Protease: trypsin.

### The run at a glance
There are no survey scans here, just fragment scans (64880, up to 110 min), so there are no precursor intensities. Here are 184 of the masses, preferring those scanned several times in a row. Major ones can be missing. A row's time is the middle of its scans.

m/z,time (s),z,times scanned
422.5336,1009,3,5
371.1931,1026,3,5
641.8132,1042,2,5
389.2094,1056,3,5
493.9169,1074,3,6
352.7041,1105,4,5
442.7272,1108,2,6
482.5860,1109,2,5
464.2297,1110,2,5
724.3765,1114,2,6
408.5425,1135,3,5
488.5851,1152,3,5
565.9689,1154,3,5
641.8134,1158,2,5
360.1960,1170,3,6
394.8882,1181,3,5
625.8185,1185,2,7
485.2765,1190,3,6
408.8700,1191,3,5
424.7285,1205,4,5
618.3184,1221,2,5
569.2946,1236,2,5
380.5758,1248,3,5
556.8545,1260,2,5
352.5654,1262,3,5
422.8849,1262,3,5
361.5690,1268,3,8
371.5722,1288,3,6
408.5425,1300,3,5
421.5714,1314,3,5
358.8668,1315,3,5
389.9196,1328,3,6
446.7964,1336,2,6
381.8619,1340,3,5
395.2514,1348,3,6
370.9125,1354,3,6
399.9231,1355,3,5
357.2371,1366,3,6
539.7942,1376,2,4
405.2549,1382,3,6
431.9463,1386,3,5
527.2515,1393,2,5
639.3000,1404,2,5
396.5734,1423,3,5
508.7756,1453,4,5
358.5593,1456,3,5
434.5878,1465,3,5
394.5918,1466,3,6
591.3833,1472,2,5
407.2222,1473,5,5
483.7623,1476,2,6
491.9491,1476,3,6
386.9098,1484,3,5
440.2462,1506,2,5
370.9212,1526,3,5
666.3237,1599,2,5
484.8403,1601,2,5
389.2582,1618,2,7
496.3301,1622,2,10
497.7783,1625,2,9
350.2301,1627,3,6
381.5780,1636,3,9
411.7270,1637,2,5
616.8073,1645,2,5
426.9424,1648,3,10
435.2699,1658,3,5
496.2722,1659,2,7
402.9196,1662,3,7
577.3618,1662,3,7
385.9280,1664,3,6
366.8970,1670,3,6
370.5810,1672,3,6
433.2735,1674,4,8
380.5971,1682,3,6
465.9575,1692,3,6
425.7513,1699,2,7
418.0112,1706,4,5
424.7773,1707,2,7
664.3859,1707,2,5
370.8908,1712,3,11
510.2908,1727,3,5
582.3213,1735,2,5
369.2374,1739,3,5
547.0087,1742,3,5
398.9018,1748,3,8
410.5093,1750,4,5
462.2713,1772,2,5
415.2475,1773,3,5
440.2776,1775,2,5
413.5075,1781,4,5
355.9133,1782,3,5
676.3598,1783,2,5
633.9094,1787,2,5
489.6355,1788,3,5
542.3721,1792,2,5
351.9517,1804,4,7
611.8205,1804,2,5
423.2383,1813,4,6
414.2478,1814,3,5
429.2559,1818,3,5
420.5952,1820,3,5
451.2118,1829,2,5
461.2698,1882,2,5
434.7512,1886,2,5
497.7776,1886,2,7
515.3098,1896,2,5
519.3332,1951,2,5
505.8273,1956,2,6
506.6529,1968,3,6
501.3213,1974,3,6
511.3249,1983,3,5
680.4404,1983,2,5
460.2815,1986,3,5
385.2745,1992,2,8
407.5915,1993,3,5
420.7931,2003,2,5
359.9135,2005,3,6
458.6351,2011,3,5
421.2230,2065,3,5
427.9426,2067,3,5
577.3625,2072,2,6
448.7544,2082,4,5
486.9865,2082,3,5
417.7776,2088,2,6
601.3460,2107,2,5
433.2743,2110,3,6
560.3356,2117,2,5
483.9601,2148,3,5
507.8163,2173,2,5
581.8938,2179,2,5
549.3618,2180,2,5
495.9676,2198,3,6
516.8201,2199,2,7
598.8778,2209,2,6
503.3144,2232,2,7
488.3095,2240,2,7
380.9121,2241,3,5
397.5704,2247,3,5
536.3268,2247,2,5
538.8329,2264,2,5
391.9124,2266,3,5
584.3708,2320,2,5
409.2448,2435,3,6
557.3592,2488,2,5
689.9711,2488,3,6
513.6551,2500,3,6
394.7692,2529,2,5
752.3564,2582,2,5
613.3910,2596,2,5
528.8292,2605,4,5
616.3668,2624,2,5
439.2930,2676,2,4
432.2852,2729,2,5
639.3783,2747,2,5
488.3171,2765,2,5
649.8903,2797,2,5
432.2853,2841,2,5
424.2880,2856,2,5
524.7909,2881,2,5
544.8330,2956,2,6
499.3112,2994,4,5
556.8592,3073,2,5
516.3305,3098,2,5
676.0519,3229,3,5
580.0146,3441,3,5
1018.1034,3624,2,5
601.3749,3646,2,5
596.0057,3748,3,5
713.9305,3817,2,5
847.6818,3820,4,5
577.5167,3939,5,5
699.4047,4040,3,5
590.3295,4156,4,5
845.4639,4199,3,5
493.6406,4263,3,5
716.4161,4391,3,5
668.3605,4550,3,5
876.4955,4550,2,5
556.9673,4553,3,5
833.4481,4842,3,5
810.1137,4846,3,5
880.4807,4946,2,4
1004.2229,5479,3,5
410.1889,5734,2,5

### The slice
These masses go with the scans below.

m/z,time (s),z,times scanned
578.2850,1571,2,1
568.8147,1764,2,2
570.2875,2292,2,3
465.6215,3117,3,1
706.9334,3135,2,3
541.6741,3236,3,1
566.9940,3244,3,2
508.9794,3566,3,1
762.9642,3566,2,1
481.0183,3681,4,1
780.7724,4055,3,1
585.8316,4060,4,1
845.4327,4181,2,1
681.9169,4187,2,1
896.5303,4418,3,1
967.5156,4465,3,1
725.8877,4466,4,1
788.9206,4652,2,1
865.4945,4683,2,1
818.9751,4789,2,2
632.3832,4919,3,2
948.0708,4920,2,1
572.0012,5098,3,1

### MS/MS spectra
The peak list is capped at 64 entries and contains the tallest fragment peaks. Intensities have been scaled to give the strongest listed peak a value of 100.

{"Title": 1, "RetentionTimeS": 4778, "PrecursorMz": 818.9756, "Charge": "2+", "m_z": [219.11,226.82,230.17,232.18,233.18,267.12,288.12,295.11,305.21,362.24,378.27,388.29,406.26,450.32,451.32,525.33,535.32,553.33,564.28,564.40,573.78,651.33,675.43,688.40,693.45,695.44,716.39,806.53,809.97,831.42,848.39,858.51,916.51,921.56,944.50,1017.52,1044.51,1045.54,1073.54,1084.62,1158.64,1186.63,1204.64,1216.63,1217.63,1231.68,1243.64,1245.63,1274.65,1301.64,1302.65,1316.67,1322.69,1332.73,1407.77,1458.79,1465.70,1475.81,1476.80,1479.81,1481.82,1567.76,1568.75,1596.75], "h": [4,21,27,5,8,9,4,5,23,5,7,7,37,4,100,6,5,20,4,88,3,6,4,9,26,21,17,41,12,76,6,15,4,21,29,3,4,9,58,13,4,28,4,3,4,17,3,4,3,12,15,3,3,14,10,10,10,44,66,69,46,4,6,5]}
Plausible peptides: {"[TMTpro]-TFYDLELK[TMTpro]": "very high, 99%"}
Matched peaks: 305.21 is tag ion; 378.27 is a1; 406.26 is b1; 451.32 is y1; 525.33 is a2; 535.32 is b2-H2O; 553.33 is b2; 564.40 is y2; 675.43 is y3-H2O; 688.40 is a3; 693.45 is y3; 716.39 is b3; 806.53 is y4; 809.97 is parent-H2O²⁺; 831.42 is b4; 916.51 is a5; 921.56 is y5; 944.50 is b5; 1073.54 is b6; 1084.62 is y6; 1158.64 is a7; 1186.63 is b7; 1231.68 is y7

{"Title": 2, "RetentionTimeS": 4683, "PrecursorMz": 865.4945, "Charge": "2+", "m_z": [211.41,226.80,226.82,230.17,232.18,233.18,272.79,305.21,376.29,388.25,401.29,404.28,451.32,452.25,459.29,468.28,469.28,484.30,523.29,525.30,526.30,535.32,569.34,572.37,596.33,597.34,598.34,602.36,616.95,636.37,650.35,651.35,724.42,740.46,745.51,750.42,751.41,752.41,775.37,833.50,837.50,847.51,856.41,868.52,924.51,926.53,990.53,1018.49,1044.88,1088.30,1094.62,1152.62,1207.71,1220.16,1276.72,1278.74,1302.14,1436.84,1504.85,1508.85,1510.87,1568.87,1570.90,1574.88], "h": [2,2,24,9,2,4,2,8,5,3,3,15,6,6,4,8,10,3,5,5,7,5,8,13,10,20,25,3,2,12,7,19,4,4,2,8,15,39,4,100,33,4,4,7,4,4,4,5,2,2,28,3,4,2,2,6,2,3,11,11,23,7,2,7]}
Plausible peptides: {"[TMTpro]-M[Oxidation]AIPEQPLEILR": "high, 90%"}
Matched peaks: 305.21 is tag ion; 401.29 is y3; 452.25 is b1; 459.29 is b2-CH4SO; 523.29 is b2; 572.37 is b3-CH4SO; 636.37 is b3; 740.46 is y6; 833.50 is parent-CH4SO²⁺; 868.52 is y7; 926.53 is b6-CH4SO; 990.53 is b6; 1094.62 is y9; 1207.71 is y10; 1278.74 is y11
Likely co-fragmented peptide: [TMTpro]-NFVSATLDPQSLGSVSGNINDR (3+, m/z 865.78): 775.37 is y7; 924.51 is b6; 1018.49 is y10; 1152.62 is b8

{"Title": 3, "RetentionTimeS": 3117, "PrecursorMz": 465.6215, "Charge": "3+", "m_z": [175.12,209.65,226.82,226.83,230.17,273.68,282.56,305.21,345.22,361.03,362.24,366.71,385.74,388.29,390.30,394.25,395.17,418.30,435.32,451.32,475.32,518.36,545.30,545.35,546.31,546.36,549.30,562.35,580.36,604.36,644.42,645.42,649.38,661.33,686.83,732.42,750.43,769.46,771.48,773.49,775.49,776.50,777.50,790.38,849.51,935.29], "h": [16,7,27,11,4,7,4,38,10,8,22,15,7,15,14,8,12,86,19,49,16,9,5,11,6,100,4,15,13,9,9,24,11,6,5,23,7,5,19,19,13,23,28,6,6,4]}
Plausible peptides: {"[TMTpro]-LQVTS[Dehydrated]EK[TMTpro]": "low, 60%", "[TMTpro]-LQVT[Dehydrated]SEK[TMTpro]": "very low, 30%"}
The doubt is over which residue is modified.
Matched peaks under the best match: 305.21 is tag ion; 366.71 is y4-H2O²⁺; 390.30 is a1; 418.30 is b1; 451.32 is y1; 518.36 is a2; 546.36 is b2; 562.35 is y2-H2O; 580.36 is y2; 645.42 is b3; 649.38 is y3; 732.42 is y4-H2O; 750.43 is y4; 849.51 is y5

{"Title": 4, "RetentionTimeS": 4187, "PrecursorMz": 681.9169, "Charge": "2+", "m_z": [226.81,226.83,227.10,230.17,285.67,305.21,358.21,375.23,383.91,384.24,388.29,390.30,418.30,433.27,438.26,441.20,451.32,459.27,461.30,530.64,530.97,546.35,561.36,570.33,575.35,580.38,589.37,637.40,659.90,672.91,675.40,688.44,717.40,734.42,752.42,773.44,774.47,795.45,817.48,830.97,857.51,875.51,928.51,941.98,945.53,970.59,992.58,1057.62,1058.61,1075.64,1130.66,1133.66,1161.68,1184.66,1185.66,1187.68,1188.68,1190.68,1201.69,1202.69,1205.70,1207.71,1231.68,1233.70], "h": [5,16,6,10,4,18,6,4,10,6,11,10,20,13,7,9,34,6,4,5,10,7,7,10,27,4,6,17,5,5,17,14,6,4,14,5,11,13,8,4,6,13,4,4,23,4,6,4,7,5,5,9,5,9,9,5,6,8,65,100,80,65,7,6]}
Plausible peptides: {"[TMTpro]-IQEVTISLR": "very high, 99%"}
Matched peaks: 305.21 is tag ion; 358.21 is y3-NH3; 375.23 is y3; 390.30 is a1; 418.30 is b1; 546.35 is b2; 589.37 is y5; 672.91 is parent-H2O²⁺; 675.40 is b3; 688.44 is y6; 774.47 is b4; 817.48 is y7; 857.51 is b5-H2O; 875.51 is b5; 928.51 is y8-NH3; 945.53 is y8; 970.59 is b6-H2O; 1057.62 is b7-H2O; 1075.64 is b7

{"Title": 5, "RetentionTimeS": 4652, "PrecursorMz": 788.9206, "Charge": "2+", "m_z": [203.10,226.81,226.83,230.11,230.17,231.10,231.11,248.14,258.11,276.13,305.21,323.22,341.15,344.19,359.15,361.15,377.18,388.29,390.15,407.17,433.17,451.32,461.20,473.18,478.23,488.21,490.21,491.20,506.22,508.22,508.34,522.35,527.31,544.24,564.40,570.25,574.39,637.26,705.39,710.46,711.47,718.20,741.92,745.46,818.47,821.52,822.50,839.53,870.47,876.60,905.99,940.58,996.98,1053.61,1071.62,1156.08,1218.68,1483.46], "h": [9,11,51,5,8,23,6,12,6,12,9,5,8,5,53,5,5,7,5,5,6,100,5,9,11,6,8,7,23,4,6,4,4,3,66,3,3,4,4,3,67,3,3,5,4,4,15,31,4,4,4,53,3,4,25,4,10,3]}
Plausible peptides: not identified

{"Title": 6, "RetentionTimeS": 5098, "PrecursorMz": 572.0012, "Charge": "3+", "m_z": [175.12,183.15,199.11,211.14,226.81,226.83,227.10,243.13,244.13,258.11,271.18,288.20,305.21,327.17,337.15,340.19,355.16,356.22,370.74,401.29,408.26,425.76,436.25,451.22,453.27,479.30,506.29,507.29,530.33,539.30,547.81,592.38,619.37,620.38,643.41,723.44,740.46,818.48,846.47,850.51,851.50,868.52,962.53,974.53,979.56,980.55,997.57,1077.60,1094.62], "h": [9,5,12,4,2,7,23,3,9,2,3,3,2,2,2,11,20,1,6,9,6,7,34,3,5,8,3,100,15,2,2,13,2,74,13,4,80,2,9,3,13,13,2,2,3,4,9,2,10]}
Relative to scan 2, this peptide measures about 15.99 Da lighter. Recurring here: that scan's y3, y6, y7 and y9. Shifted by that mass: scan 2's b1 to 436.25, b2 to 507.29, b3 to 620.38, b6 to 974.53.
Plausible peptides: {"[TMTpro]-MAIPEQPLEILR": "very high, 99%"}
Matched peaks: 175.12 is y1; 183.15 is internal-IP-CO; 199.11 is internal-PE-CO; 211.14 is internal-IP; 227.10 is internal-PE; 243.13 is internal-LE; 258.11 is internal-EQ; 271.18 is y2-NH3; 288.20 is y2; 305.21 is tag ion; 337.15 is internal-PEQ-H2O; 340.19 is internal-IPE; 355.16 is internal-PEQ; 356.22 is internal-LEI; 370.74 is y6²⁺; 401.29 is y3; 408.26 is a1; 425.76 is y7-H2O²⁺; 436.25 is b1; 453.27 is internal-PLEI; 479.30 is a2; 507.29 is b2; 530.33 is y4; 539.30 is y9-NH3²⁺; 547.81 is y9²⁺; 592.38 is a3; 620.38 is b3; 643.41 is y5; 723.44 is y6-NH3; 740.46 is y6; 818.48 is a5; 846.47 is b5; 850.51 is y7-H2O; 851.50 is y7-NH3; 868.52 is y7; 974.53 is b6; 979.56 is y8-H2O; 980.55 is y8-NH3; 997.57 is y8; 1077.60 is y9-NH3; 1094.62 is y9

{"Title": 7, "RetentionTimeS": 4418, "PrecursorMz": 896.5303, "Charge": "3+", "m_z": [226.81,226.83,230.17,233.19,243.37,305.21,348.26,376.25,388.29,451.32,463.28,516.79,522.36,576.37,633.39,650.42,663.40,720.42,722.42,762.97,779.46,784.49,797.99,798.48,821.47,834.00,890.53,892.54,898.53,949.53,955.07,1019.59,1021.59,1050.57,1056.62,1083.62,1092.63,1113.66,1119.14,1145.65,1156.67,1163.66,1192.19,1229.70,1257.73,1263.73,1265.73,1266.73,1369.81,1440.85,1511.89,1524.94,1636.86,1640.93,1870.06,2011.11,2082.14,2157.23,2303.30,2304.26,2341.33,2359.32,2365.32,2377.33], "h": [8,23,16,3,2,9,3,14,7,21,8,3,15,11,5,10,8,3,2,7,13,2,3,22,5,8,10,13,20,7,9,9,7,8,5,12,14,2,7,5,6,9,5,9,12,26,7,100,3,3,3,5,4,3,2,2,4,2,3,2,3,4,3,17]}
Plausible peptides: {"[TMTpro]-ASLSGTQTIK[TMTpro]AELEQAK[TMTpro]": "very high, 99%"}
Matched peaks: 305.21 is tag ion; 348.26 is a1; 376.25 is b1; 451.32 is y1; 463.28 is b2; 522.36 is y2; 576.37 is b3; 633.39 is y3-NH3; 650.42 is y3; 663.40 is b4; 720.42 is b5; 762.97 is y8²⁺; 779.46 is y4; 798.48 is b10²⁺; 821.47 is b6; 834.00 is b11²⁺; 890.53 is parent-H2O³⁺; 892.54 is y5; 898.53 is b12²⁺; 949.53 is b7; 955.07 is b13²⁺; 1019.59 is b14²⁺; 1021.59 is y6; 1050.57 is b8; 1056.62 is y14²⁺; 1083.62 is b15²⁺; 1092.63 is y7; 1119.14 is b16²⁺; 1145.65 is b9-H2O; 1156.67 is y16²⁺; 1163.66 is b9; 1524.94 is y8

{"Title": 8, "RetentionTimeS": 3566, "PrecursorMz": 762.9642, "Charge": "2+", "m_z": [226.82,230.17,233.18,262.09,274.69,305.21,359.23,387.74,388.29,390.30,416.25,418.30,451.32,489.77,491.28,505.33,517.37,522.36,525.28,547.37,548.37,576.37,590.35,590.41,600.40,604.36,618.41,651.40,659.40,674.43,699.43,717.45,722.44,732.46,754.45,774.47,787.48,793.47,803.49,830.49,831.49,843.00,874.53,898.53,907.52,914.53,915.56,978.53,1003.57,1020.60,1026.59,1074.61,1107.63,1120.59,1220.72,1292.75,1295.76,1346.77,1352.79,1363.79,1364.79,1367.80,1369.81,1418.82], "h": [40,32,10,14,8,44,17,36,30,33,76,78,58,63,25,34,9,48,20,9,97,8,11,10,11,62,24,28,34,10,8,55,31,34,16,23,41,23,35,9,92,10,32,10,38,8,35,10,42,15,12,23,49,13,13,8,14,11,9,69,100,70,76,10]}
Plausible peptides: {"[TMTpro]-ISINAAEAK[TMTpro]": "very high, 99%"}
Matched peaks: 305.21 is tag ion; 390.30 is a1; 418.30 is b1; 451.32 is y1; 505.33 is b2; 522.36 is y2; 590.41 is a3; 600.40 is b3-H2O; 618.41 is b3; 651.40 is y3; 722.44 is y4; 732.46 is b4; 754.45 is parent-NH3²⁺; 793.47 is y5; 803.49 is b5; 874.53 is b6; 907.52 is y6; 1003.57 is b7; 1020.60 is y7; 1074.61 is b8; 1107.63 is y8
Likely co-fragmented peptide: [TMTpro]-GEILGGM[Oxidation]AAVEQPEK[TMTpro]PAAQPK[TMTpro] (4+, m/z 763.18): 491.28 is b2; 548.37 is y2; 604.36 is b3; 717.45 is b4; 774.47 is b5; 831.49 is b6; 915.56 is y6; 1120.59 is b9

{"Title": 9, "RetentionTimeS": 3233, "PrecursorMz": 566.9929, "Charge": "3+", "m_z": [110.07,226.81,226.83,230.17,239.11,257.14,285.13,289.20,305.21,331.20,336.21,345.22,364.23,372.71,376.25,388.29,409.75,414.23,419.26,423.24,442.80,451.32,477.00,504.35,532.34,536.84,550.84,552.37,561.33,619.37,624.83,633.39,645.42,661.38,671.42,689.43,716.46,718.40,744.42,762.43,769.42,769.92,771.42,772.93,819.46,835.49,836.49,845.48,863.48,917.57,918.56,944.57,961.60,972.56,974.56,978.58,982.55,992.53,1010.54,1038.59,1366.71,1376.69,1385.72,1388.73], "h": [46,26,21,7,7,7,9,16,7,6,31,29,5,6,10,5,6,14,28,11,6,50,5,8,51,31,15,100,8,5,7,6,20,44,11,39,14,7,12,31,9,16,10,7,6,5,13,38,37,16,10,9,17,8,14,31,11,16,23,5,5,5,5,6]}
Plausible peptides: {"[TMTpro]-NLETTFHTK[TMTpro]": "very high, 99%"}
Matched peaks: 110.07 is imm(H); 239.11 is internal-HT; 257.14 is internal-FH-CO; 285.13 is internal-FH; 305.21 is tag ion; 336.21 is y3-H2O²⁺; 345.22 is y3²⁺; 409.75 is y4-H2O²⁺; 419.26 is b1; 451.32 is y1; 504.35 is a2; 532.34 is b2; 552.37 is y2; 624.83 is b8²⁺; 633.39 is a3; 661.38 is b3; 671.42 is y3-H2O; 689.43 is y3; 744.42 is b4-H2O; 762.43 is b4; 835.49 is a5; 836.49 is y4; 863.48 is b5; 982.55 is a6; 992.53 is b6-H2O; 1010.54 is b6; 1038.59 is y6

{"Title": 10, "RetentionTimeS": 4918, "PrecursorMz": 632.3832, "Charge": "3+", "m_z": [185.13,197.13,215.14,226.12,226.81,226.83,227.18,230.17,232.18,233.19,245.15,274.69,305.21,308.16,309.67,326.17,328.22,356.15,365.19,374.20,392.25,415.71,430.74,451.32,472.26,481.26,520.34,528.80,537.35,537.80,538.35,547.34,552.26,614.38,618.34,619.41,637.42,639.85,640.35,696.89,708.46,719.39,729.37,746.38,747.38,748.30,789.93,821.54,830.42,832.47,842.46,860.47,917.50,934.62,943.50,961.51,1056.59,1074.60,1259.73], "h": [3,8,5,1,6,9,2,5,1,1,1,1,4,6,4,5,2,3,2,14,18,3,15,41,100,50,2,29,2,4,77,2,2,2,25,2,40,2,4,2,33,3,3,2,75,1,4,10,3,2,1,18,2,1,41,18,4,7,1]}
Plausible peptides: {"[TMTpro]-SPEEITLLAVSK[TMTpro]": "very high, 99%"}
Matched peaks: 185.13 is internal-LA; 197.13 is internal-IT-H2O; 215.14 is internal-IT; 227.18 is internal-LL; 305.21 is tag ion; 328.22 is internal-ITL; 356.15 is internal-PEE; 392.25 is b1; 451.32 is y1; 520.34 is y2-H2O; 538.35 is y2; 618.34 is b3; 619.41 is y3-H2O; 637.42 is y3; 708.46 is y4; 719.39 is a4; 729.37 is b4-H2O; 747.38 is b4; 821.54 is y5; 832.47 is a5; 842.46 is b5-H2O; 860.47 is b5; 934.62 is y6; 943.50 is b6-H2O; 961.51 is b6; 1056.59 is b7-H2O; 1074.60 is b7

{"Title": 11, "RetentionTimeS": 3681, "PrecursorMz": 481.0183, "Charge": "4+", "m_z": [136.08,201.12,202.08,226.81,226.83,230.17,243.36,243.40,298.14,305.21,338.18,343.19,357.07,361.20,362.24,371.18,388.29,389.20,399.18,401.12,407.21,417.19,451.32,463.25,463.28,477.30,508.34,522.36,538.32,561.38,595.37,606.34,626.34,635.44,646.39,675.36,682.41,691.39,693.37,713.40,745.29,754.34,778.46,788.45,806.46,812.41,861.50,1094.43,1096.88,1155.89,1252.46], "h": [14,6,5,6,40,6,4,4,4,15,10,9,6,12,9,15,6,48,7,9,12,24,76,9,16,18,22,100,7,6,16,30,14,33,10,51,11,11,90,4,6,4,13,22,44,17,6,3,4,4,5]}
Plausible peptides: {"[TMTpro]-GTYADLSNISSGK[TMTpro]": "very high, 99%"}
Matched peaks: 136.08 is imm(Y); 305.21 is tag ion; 362.24 is b1; 451.32 is y1; 463.28 is b2; 508.34 is y2; 595.37 is y3; 626.34 is b3; 682.41 is y4; 778.46 is y5-NH3; 812.41 is b5

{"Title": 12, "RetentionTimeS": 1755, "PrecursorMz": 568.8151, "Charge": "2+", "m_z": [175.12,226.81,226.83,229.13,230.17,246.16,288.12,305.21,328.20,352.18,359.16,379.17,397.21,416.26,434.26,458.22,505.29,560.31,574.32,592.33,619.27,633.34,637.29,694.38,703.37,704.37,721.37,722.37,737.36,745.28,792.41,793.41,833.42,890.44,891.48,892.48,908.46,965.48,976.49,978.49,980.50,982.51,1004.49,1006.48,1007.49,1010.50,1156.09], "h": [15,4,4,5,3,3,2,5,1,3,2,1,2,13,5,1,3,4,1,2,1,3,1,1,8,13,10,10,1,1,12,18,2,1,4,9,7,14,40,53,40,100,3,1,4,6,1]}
Plausible peptides: {"[TMTpro]-EASEAVAR": "very high, 99%"}
Matched peaks: 175.12 is y1; 229.13 is y2-NH3; 246.16 is y2; 305.21 is tag ion; 328.20 is y3-NH3; 416.26 is y4; 434.26 is b1; 505.29 is b2; 574.32 is b3-H2O; 592.33 is b3; 703.37 is y7; 721.37 is b4; 792.41 is b5; 891.48 is b6

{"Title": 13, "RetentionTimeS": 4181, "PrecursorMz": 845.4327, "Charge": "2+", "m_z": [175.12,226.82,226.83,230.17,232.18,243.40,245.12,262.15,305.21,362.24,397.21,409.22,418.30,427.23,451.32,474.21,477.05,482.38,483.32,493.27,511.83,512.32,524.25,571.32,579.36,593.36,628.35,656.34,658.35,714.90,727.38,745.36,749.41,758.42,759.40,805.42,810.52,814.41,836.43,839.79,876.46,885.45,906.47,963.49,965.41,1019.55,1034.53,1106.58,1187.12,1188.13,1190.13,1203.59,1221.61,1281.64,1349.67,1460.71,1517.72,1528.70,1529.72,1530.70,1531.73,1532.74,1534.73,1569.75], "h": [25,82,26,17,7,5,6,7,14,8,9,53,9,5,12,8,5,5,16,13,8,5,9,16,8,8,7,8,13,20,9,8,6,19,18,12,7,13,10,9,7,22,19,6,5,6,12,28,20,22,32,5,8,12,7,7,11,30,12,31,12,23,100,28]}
Plausible peptides: {"[TMTpro]-GMYASAPALDFSR": "very high, 99%"}
Matched peaks: 175.12 is y1; 245.12 is y2-NH3; 262.15 is y2; 305.21 is tag ion; 362.24 is b1; 397.21 is internal-PALD; 409.22 is y3; 493.27 is b2; 524.25 is y4; 628.35 is a3; 656.34 is b3; 727.38 is b4; 805.42 is y7; 814.41 is b5; 836.43 is parent-H2O²⁺; 876.46 is y8; 885.45 is b6; 963.49 is y9; 1034.53 is y10; 1281.64 is b10

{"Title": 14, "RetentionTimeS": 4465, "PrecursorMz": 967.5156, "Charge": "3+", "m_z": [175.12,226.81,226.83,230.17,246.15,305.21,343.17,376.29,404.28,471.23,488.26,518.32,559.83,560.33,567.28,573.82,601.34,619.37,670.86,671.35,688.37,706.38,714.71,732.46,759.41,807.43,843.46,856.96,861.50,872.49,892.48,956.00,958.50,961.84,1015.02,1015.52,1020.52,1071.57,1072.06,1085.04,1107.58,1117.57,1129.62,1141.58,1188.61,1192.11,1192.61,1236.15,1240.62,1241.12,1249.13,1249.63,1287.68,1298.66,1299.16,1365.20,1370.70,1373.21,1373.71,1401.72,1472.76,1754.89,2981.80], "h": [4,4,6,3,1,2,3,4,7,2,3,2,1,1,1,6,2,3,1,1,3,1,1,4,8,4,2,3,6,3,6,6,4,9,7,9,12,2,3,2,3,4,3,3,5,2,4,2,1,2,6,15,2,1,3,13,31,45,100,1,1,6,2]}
Plausible peptides: {"[TMTpro]-VNTIEERPGGAANVAMNIASLGANAR": "very high, 99%"}
Matched peaks: 175.12 is y1; 246.15 is y2; 305.21 is tag ion; 343.17 is y3-NH3; 376.29 is a1; 404.28 is b1; 471.23 is y5-NH3; 488.26 is y5; 518.32 is b2; 573.82 is b7²⁺; 601.34 is y6; 619.37 is b3; 670.86 is b10-NH3²⁺; 671.35 is y7-NH3; 688.37 is y7; 706.38 is b11-NH3²⁺; 732.46 is b4; 759.41 is y8; 807.43 is b13²⁺; 856.96 is b14²⁺; 861.50 is b5; 872.49 is y9; 892.48 is b15²⁺; 956.00 is y20²⁺; 961.84 is parent-NH3³⁺; 1015.02 is b17²⁺; 1015.52 is b17²⁺ iso1; 1020.52 is y21²⁺; 1071.57 is b18²⁺; 1072.06 is b18²⁺ iso1; 1085.04 is y22²⁺; 1117.57 is y11; 1129.62 is b7-NH3; 1141.58 is y23²⁺; 1188.61 is y12; 1192.11 is y24²⁺; 1192.61 is y24²⁺ iso1; 1240.62 is y25-NH3²⁺; 1241.12 is y25-NH3²⁺ iso1; 1249.13 is y25²⁺; 1249.63 is y25²⁺ iso1; 1287.68 is y13; 1401.72 is y14; 1472.76 is y15; 1754.89 is y19

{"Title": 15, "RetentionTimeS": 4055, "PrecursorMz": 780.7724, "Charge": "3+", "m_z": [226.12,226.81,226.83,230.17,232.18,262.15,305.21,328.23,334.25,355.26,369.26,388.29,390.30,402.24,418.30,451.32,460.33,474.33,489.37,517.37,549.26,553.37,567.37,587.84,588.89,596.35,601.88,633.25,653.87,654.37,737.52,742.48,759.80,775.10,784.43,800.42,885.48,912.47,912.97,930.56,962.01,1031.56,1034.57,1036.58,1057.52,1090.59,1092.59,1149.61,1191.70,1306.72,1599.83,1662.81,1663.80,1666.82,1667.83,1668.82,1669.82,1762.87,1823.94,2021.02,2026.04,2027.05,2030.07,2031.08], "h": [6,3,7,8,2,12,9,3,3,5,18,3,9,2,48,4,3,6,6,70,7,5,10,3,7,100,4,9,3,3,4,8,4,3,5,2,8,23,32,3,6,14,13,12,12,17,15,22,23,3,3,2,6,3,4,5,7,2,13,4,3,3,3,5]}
Plausible peptides: {"[TMTpro]-LVPQYEDPLK[TMTpro]GTESR": "very high, 99%"}
Matched peaks: 226.12 is internal-PQ; 262.15 is y2; 305.21 is tag ion; 390.30 is a1; 418.30 is b1; 489.37 is a2; 517.37 is b2; 549.26 is y5; 587.84 is y8-NH3²⁺; 596.35 is y8²⁺; 633.25 is internal-PQYED; 653.87 is y9²⁺; 654.37 is y9²⁺ iso1; 742.48 is b4; 775.10 is parent-NH3³⁺; 912.47 is y13²⁺; 912.97 is y13²⁺ iso1; 930.56 is internal-PLK[TMTpro]GTE; 962.01 is y14²⁺; 1031.56 is b13-NH3²⁺; 1034.57 is b6; 1149.61 is b7; 1191.70 is y8; 1306.72 is y9; 1823.94 is y13

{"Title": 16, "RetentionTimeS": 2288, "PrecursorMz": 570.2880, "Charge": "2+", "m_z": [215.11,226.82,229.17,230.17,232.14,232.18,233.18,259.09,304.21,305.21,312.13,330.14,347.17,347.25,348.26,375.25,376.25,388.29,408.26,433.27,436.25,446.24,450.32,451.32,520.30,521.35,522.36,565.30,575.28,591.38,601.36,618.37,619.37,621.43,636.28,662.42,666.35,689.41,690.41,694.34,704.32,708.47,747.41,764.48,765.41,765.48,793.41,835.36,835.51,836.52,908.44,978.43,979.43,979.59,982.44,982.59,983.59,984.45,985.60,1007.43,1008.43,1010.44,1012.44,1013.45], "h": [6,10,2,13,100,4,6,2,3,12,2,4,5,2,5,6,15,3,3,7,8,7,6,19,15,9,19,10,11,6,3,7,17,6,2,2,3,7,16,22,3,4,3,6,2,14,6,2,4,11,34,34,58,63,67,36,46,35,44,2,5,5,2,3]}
Plausible peptides: {"[TMTpro]-MEEVDGR": "very high, 99%"}
Matched peaks: 215.11 is y2-NH3; 232.14 is y2; 305.21 is tag ion; 330.14 is y3-NH3; 347.17 is y3; 408.26 is a1; 436.25 is b1; 446.24 is y4; 565.30 is b2; 575.28 is y5; 666.35 is a3; 694.34 is b3; 704.32 is y6; 765.41 is a4; 793.41 is b4; 908.44 is b5

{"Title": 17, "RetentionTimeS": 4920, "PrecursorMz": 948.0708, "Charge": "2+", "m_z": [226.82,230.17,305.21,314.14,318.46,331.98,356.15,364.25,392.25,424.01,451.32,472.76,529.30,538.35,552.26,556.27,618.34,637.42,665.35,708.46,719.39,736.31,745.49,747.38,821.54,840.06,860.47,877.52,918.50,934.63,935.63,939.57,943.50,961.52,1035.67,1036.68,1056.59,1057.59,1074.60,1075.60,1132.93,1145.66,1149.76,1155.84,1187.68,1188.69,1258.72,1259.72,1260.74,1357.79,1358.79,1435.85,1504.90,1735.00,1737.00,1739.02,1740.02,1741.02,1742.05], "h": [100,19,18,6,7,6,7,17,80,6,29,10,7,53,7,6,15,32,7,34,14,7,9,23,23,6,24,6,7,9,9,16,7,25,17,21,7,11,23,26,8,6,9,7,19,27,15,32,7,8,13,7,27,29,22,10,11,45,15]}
Same neutral mass as scan 10, at another charge and at about the same time. Recurring here: that scan's b6, b7, y1, y2, y3, y4, y5 and y6.
Plausible peptides: {"[TMTpro]-SPEEITLLAVSK[TMTpro]": "very high, 99%"}
Matched peaks: 305.21 is tag ion; 356.15 is internal-PEE; 364.25 is a1; 392.25 is b1; 451.32 is y1; 538.35 is y2; 618.34 is b3; 637.42 is y3; 708.46 is y4; 719.39 is a4; 747.38 is b4; 821.54 is y5; 860.47 is b5; 934.63 is y6; 935.63 is y6 iso1; 939.57 is parent-NH3²⁺; 943.50 is b6-H2O; 961.52 is b6; 1035.67 is y7; 1036.68 is y7 iso1; 1056.59 is b7-H2O; 1074.60 is b7; 1075.60 is b7 iso1; 1187.68 is b8; 1188.69 is b8 iso1; 1258.72 is b9; 1357.79 is b10; 1358.79 is b10 iso1

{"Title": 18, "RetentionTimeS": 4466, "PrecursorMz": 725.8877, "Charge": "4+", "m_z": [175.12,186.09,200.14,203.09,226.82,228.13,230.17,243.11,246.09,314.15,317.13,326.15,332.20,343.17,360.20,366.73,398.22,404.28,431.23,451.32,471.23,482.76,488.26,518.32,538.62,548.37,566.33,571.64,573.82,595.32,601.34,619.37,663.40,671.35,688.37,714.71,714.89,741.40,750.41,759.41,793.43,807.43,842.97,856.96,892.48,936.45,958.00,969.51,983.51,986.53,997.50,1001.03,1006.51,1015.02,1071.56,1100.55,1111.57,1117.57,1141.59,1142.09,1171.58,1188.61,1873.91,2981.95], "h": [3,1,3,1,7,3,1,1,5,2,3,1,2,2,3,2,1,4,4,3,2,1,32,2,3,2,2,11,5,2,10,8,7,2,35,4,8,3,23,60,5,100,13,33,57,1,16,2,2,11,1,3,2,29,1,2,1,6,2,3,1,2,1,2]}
The same neutral mass as scan 14, at another charge and at about the same time. Recurring here: that scan's y1, y5, y6, y7, y8, y11, y12 and y23²⁺.
Plausible peptides: {"[TMTpro]-VNTIEERPGGAANVAMNIASLGANAR": "very high, 99%"}
Matched peaks: 175.12 is y1; 186.09 is internal-AN; 200.14 is internal-NI-CO; 203.09 is internal-AM; 228.13 is internal-NI; 243.11 is internal-GAN; 246.09 is internal-MN; 317.13 is internal-AMN; 343.17 is y3-NH3; 360.20 is y3; 404.28 is b1; 431.23 is y4; 471.23 is y5-NH3; 488.26 is y5; 518.32 is b2; 573.82 is b7²⁺; 601.34 is y6; 619.37 is b3; 671.35 is y7-NH3; 688.37 is y7; 714.89 is b11²⁺; 741.40 is y8-H2O; 750.41 is b12²⁺; 759.41 is y8; 807.43 is b13²⁺; 856.96 is b14²⁺; 892.48 is b15²⁺; 958.00 is b16²⁺; 969.51 is y10-NH3; 986.53 is y10; 1006.51 is b17-NH3²⁺; 1015.02 is b17²⁺; 1071.56 is b18²⁺; 1100.55 is y11-NH3; 1117.57 is y11; 1141.59 is y23²⁺; 1142.09 is b20-NH3²⁺; 1171.58 is y12-NH3; 1188.61 is y12

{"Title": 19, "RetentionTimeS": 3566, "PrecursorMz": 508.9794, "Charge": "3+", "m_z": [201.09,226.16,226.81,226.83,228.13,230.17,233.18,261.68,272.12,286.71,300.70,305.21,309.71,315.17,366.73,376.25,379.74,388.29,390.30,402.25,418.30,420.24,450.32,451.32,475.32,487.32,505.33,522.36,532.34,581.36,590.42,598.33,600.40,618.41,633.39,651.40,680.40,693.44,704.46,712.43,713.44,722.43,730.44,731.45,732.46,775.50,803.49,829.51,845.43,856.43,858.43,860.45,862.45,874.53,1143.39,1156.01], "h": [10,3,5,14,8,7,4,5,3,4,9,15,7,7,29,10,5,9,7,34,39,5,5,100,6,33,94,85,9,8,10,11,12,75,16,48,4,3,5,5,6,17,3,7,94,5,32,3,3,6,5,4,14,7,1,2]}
Same neutral mass as scan 8, at another charge and at about the same time. The peaks in common include that scan's b3, b4, b5, b6, y1, y2, y3 and y4.
Plausible peptides: {"[TMTpro]-ISINAAEAK[TMTpro]": "very high, 99%"}
Matched peaks: 201.09 is internal-AE; 226.16 is y1²⁺; 228.13 is internal-IN; 261.68 is y2²⁺; 272.12 is internal-AAE; 305.21 is tag ion; 315.17 is internal-SIN; 390.30 is a1; 418.30 is b1; 451.32 is y1; 487.32 is b2-H2O; 505.33 is b2; 522.36 is y2; 590.42 is a3; 600.40 is b3-H2O; 618.41 is b3; 633.39 is y3-H2O; 651.40 is y3; 704.46 is a4; 722.43 is y4; 732.46 is b4; 775.50 is a5; 803.49 is b5; 874.53 is b6
Likely co-fragmented peptide: [TMTpro]-AVGPTVIEK[TMTpro] (3+, m/z 507.99): 475.32 is b2; 532.34 is b3; 693.44 is y3; 730.44 is b5; 829.51 is b6

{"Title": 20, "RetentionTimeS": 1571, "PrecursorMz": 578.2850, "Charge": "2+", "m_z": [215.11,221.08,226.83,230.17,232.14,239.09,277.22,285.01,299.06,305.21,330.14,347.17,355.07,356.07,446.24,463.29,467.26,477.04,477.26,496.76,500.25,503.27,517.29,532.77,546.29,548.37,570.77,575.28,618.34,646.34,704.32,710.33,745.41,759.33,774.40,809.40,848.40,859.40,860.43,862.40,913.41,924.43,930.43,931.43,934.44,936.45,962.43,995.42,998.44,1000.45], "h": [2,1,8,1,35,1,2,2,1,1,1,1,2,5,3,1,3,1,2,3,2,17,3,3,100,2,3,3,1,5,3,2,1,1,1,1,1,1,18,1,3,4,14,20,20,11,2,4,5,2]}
Against scan 16, this peptide measures about 15.99 Da heavier. Shared peaks include that scan's y2, y3, y4, y5 and y6. Shifted by that mass: scan 16's b3 to 710.33, b4 to 809.40, b5 to 924.43.
Plausible peptides: {"[TMTpro]-M[Oxidation]EEVDGR": "very high, 99%"}
Matched peaks: 215.11 is y2-NH3; 232.14 is y2; 305.21 is tag ion; 330.14 is y3-NH3; 347.17 is y3; 446.24 is y4; 517.29 is b2-CH4SO; 546.29 is parent-CH4SO²⁺; 575.28 is y5; 646.34 is b3-CH4SO; 704.32 is y6; 710.33 is b3; 809.40 is b4; 860.43 is b5-CH4SO; 924.43 is b5

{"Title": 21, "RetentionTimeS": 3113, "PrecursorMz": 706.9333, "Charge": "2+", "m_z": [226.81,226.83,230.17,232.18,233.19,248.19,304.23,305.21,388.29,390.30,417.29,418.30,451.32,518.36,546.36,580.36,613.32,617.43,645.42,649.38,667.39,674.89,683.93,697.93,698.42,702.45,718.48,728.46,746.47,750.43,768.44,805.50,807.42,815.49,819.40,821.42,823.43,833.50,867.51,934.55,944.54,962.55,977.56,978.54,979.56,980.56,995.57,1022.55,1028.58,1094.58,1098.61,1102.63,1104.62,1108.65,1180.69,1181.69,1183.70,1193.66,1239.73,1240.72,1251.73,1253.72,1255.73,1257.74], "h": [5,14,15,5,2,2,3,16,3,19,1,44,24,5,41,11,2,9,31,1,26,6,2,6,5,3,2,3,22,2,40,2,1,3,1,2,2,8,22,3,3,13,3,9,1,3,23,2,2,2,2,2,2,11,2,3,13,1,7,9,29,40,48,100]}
Plausible peptides: {"[TMTpro]-LQVTSEK[TMTpro]": "very high, 99%"}
Matched peaks: 305.21 is tag ion; 390.30 is a1; 418.30 is b1; 451.32 is y1; 518.36 is a2; 546.36 is b2; 580.36 is y2; 617.43 is a3; 645.42 is b3; 649.38 is y3-H2O; 667.39 is y3; 697.93 is parent-H2O²⁺; 698.42 is parent-NH3²⁺; 718.48 is a4; 728.46 is b4-H2O; 746.47 is b4; 750.43 is y4-H2O; 768.44 is y4; 805.50 is a5; 815.49 is b5-H2O; 833.50 is b5; 867.51 is y5; 934.55 is a6; 944.54 is b6-H2O; 962.55 is b6; 977.56 is y6-H2O; 978.54 is y6-NH3; 995.57 is y6

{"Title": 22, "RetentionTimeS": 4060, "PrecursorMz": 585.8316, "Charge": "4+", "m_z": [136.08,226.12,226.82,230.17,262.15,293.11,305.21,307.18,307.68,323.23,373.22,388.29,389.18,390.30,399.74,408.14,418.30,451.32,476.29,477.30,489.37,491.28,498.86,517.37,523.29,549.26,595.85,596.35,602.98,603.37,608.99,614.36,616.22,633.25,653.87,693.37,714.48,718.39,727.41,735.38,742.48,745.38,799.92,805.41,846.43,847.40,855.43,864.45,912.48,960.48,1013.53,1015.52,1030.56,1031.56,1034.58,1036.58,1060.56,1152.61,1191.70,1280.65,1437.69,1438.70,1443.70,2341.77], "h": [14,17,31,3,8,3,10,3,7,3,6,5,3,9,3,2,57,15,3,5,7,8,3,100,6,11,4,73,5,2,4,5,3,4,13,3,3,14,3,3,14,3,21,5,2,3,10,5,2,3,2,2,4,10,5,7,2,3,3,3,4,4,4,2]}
Same neutral mass as scan 15, in a different charge state and at about the same time. The peaks in common include scan 15's b4, b6, y2, y5, y8, y8²⁺, y9²⁺ and y13²⁺.
Plausible peptides: {"[TMTpro]-LVPQYEDPLK[TMTpro]GTESR": "very high, 99%"}
Matched peaks: 136.08 is imm(Y); 226.12 is internal-PQ; 262.15 is y2; 293.11 is internal-YE; 305.21 is tag ion; 389.18 is internal-PQY; 390.30 is a1; 408.14 is internal-YED; 418.30 is b1; 489.37 is a2; 491.28 is y6²⁺; 517.37 is b2; 549.26 is y5; 596.35 is y8²⁺; 633.25 is internal-PQYED; 653.87 is y9²⁺; 714.48 is a4; 718.39 is y10²⁺; 742.48 is b4; 799.92 is y11²⁺; 855.43 is y12-NH3²⁺; 912.48 is y13²⁺; 1031.56 is b13-NH3²⁺; 1034.58 is b6; 1191.70 is y8
Likely co-fragmented peptide: [TMTpro]-TAHIALMDIDPTR (3+, m/z 586.66): 373.22 is y3; 477.30 is b2; 614.36 is b3; 847.40 is y7; 960.48 is y8

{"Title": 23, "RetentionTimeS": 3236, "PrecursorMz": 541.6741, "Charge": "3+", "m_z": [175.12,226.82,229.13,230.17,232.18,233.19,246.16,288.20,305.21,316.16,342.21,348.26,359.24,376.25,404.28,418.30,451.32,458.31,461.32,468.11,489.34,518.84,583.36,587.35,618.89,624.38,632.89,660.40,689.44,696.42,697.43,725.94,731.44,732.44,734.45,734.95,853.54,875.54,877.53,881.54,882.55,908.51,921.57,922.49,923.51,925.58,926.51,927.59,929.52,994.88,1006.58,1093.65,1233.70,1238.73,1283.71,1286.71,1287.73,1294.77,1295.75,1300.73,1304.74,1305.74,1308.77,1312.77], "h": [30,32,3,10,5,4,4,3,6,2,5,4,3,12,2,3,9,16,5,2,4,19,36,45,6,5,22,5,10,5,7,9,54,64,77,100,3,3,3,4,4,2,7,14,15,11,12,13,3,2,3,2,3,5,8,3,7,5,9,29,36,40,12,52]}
Plausible peptides: {"[TMTpro]-ALK[TMTpro]DEVIAR": "very high, 99%"}
Matched peaks: 175.12 is y1; 229.13 is y2-NH3; 246.16 is y2; 305.21 is tag ion; 342.21 is y3-NH3; 348.26 is a1; 359.24 is y3; 376.25 is b1; 458.31 is y4; 461.32 is b3²⁺; 489.34 is b2; 518.84 is b4²⁺; 583.36 is b5²⁺; 587.35 is y5; 624.38 is y8²⁺; 632.89 is b6²⁺; 689.44 is b7²⁺

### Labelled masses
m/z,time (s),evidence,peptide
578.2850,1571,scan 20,[TMTpro]-M[Oxidation]EEVDGR
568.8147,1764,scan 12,[TMTpro]-EASEAVAR
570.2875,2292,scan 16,[TMTpro]-MEEVDGR
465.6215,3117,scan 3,[TMTpro]-LQVTS[Dehydrated]EK[TMTpro] (site uncertain)
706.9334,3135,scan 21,[TMTpro]-LQVTSEK[TMTpro]
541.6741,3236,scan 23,[TMTpro]-ALK[TMTpro]DEVIAR
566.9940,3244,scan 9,[TMTpro]-NLETTFHTK[TMTpro]
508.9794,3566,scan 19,[TMTpro]-ISINAAEAK[TMTpro]
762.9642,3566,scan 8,[TMTpro]-ISINAAEAK[TMTpro]
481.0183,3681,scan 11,[TMTpro]-GTYADLSNISSGK[TMTpro]
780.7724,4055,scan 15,[TMTpro]-LVPQYEDPLK[TMTpro]GTESR
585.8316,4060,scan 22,[TMTpro]-LVPQYEDPLK[TMTpro]GTESR
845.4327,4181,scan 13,[TMTpro]-GMYASAPALDFSR
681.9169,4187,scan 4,[TMTpro]-IQEVTISLR
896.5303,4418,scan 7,[TMTpro]-ASLSGTQTIK[TMTpro]AELEQAK[TMTpro]
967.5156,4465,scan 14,[TMTpro]-VNTIEERPGGAANVAMNIASLGANAR
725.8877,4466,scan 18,[TMTpro]-VNTIEERPGGAANVAMNIASLGANAR
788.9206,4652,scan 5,unlabelled
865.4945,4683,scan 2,[TMTpro]-M[Oxidation]AIPEQPLEILR
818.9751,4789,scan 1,[TMTpro]-TFYDLELK[TMTpro]
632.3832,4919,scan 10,[TMTpro]-SPEEITLLAVSK[TMTpro]
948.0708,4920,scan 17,[TMTpro]-SPEEITLLAVSK[TMTpro]
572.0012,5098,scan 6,[TMTpro]-MAIPEQPLEILR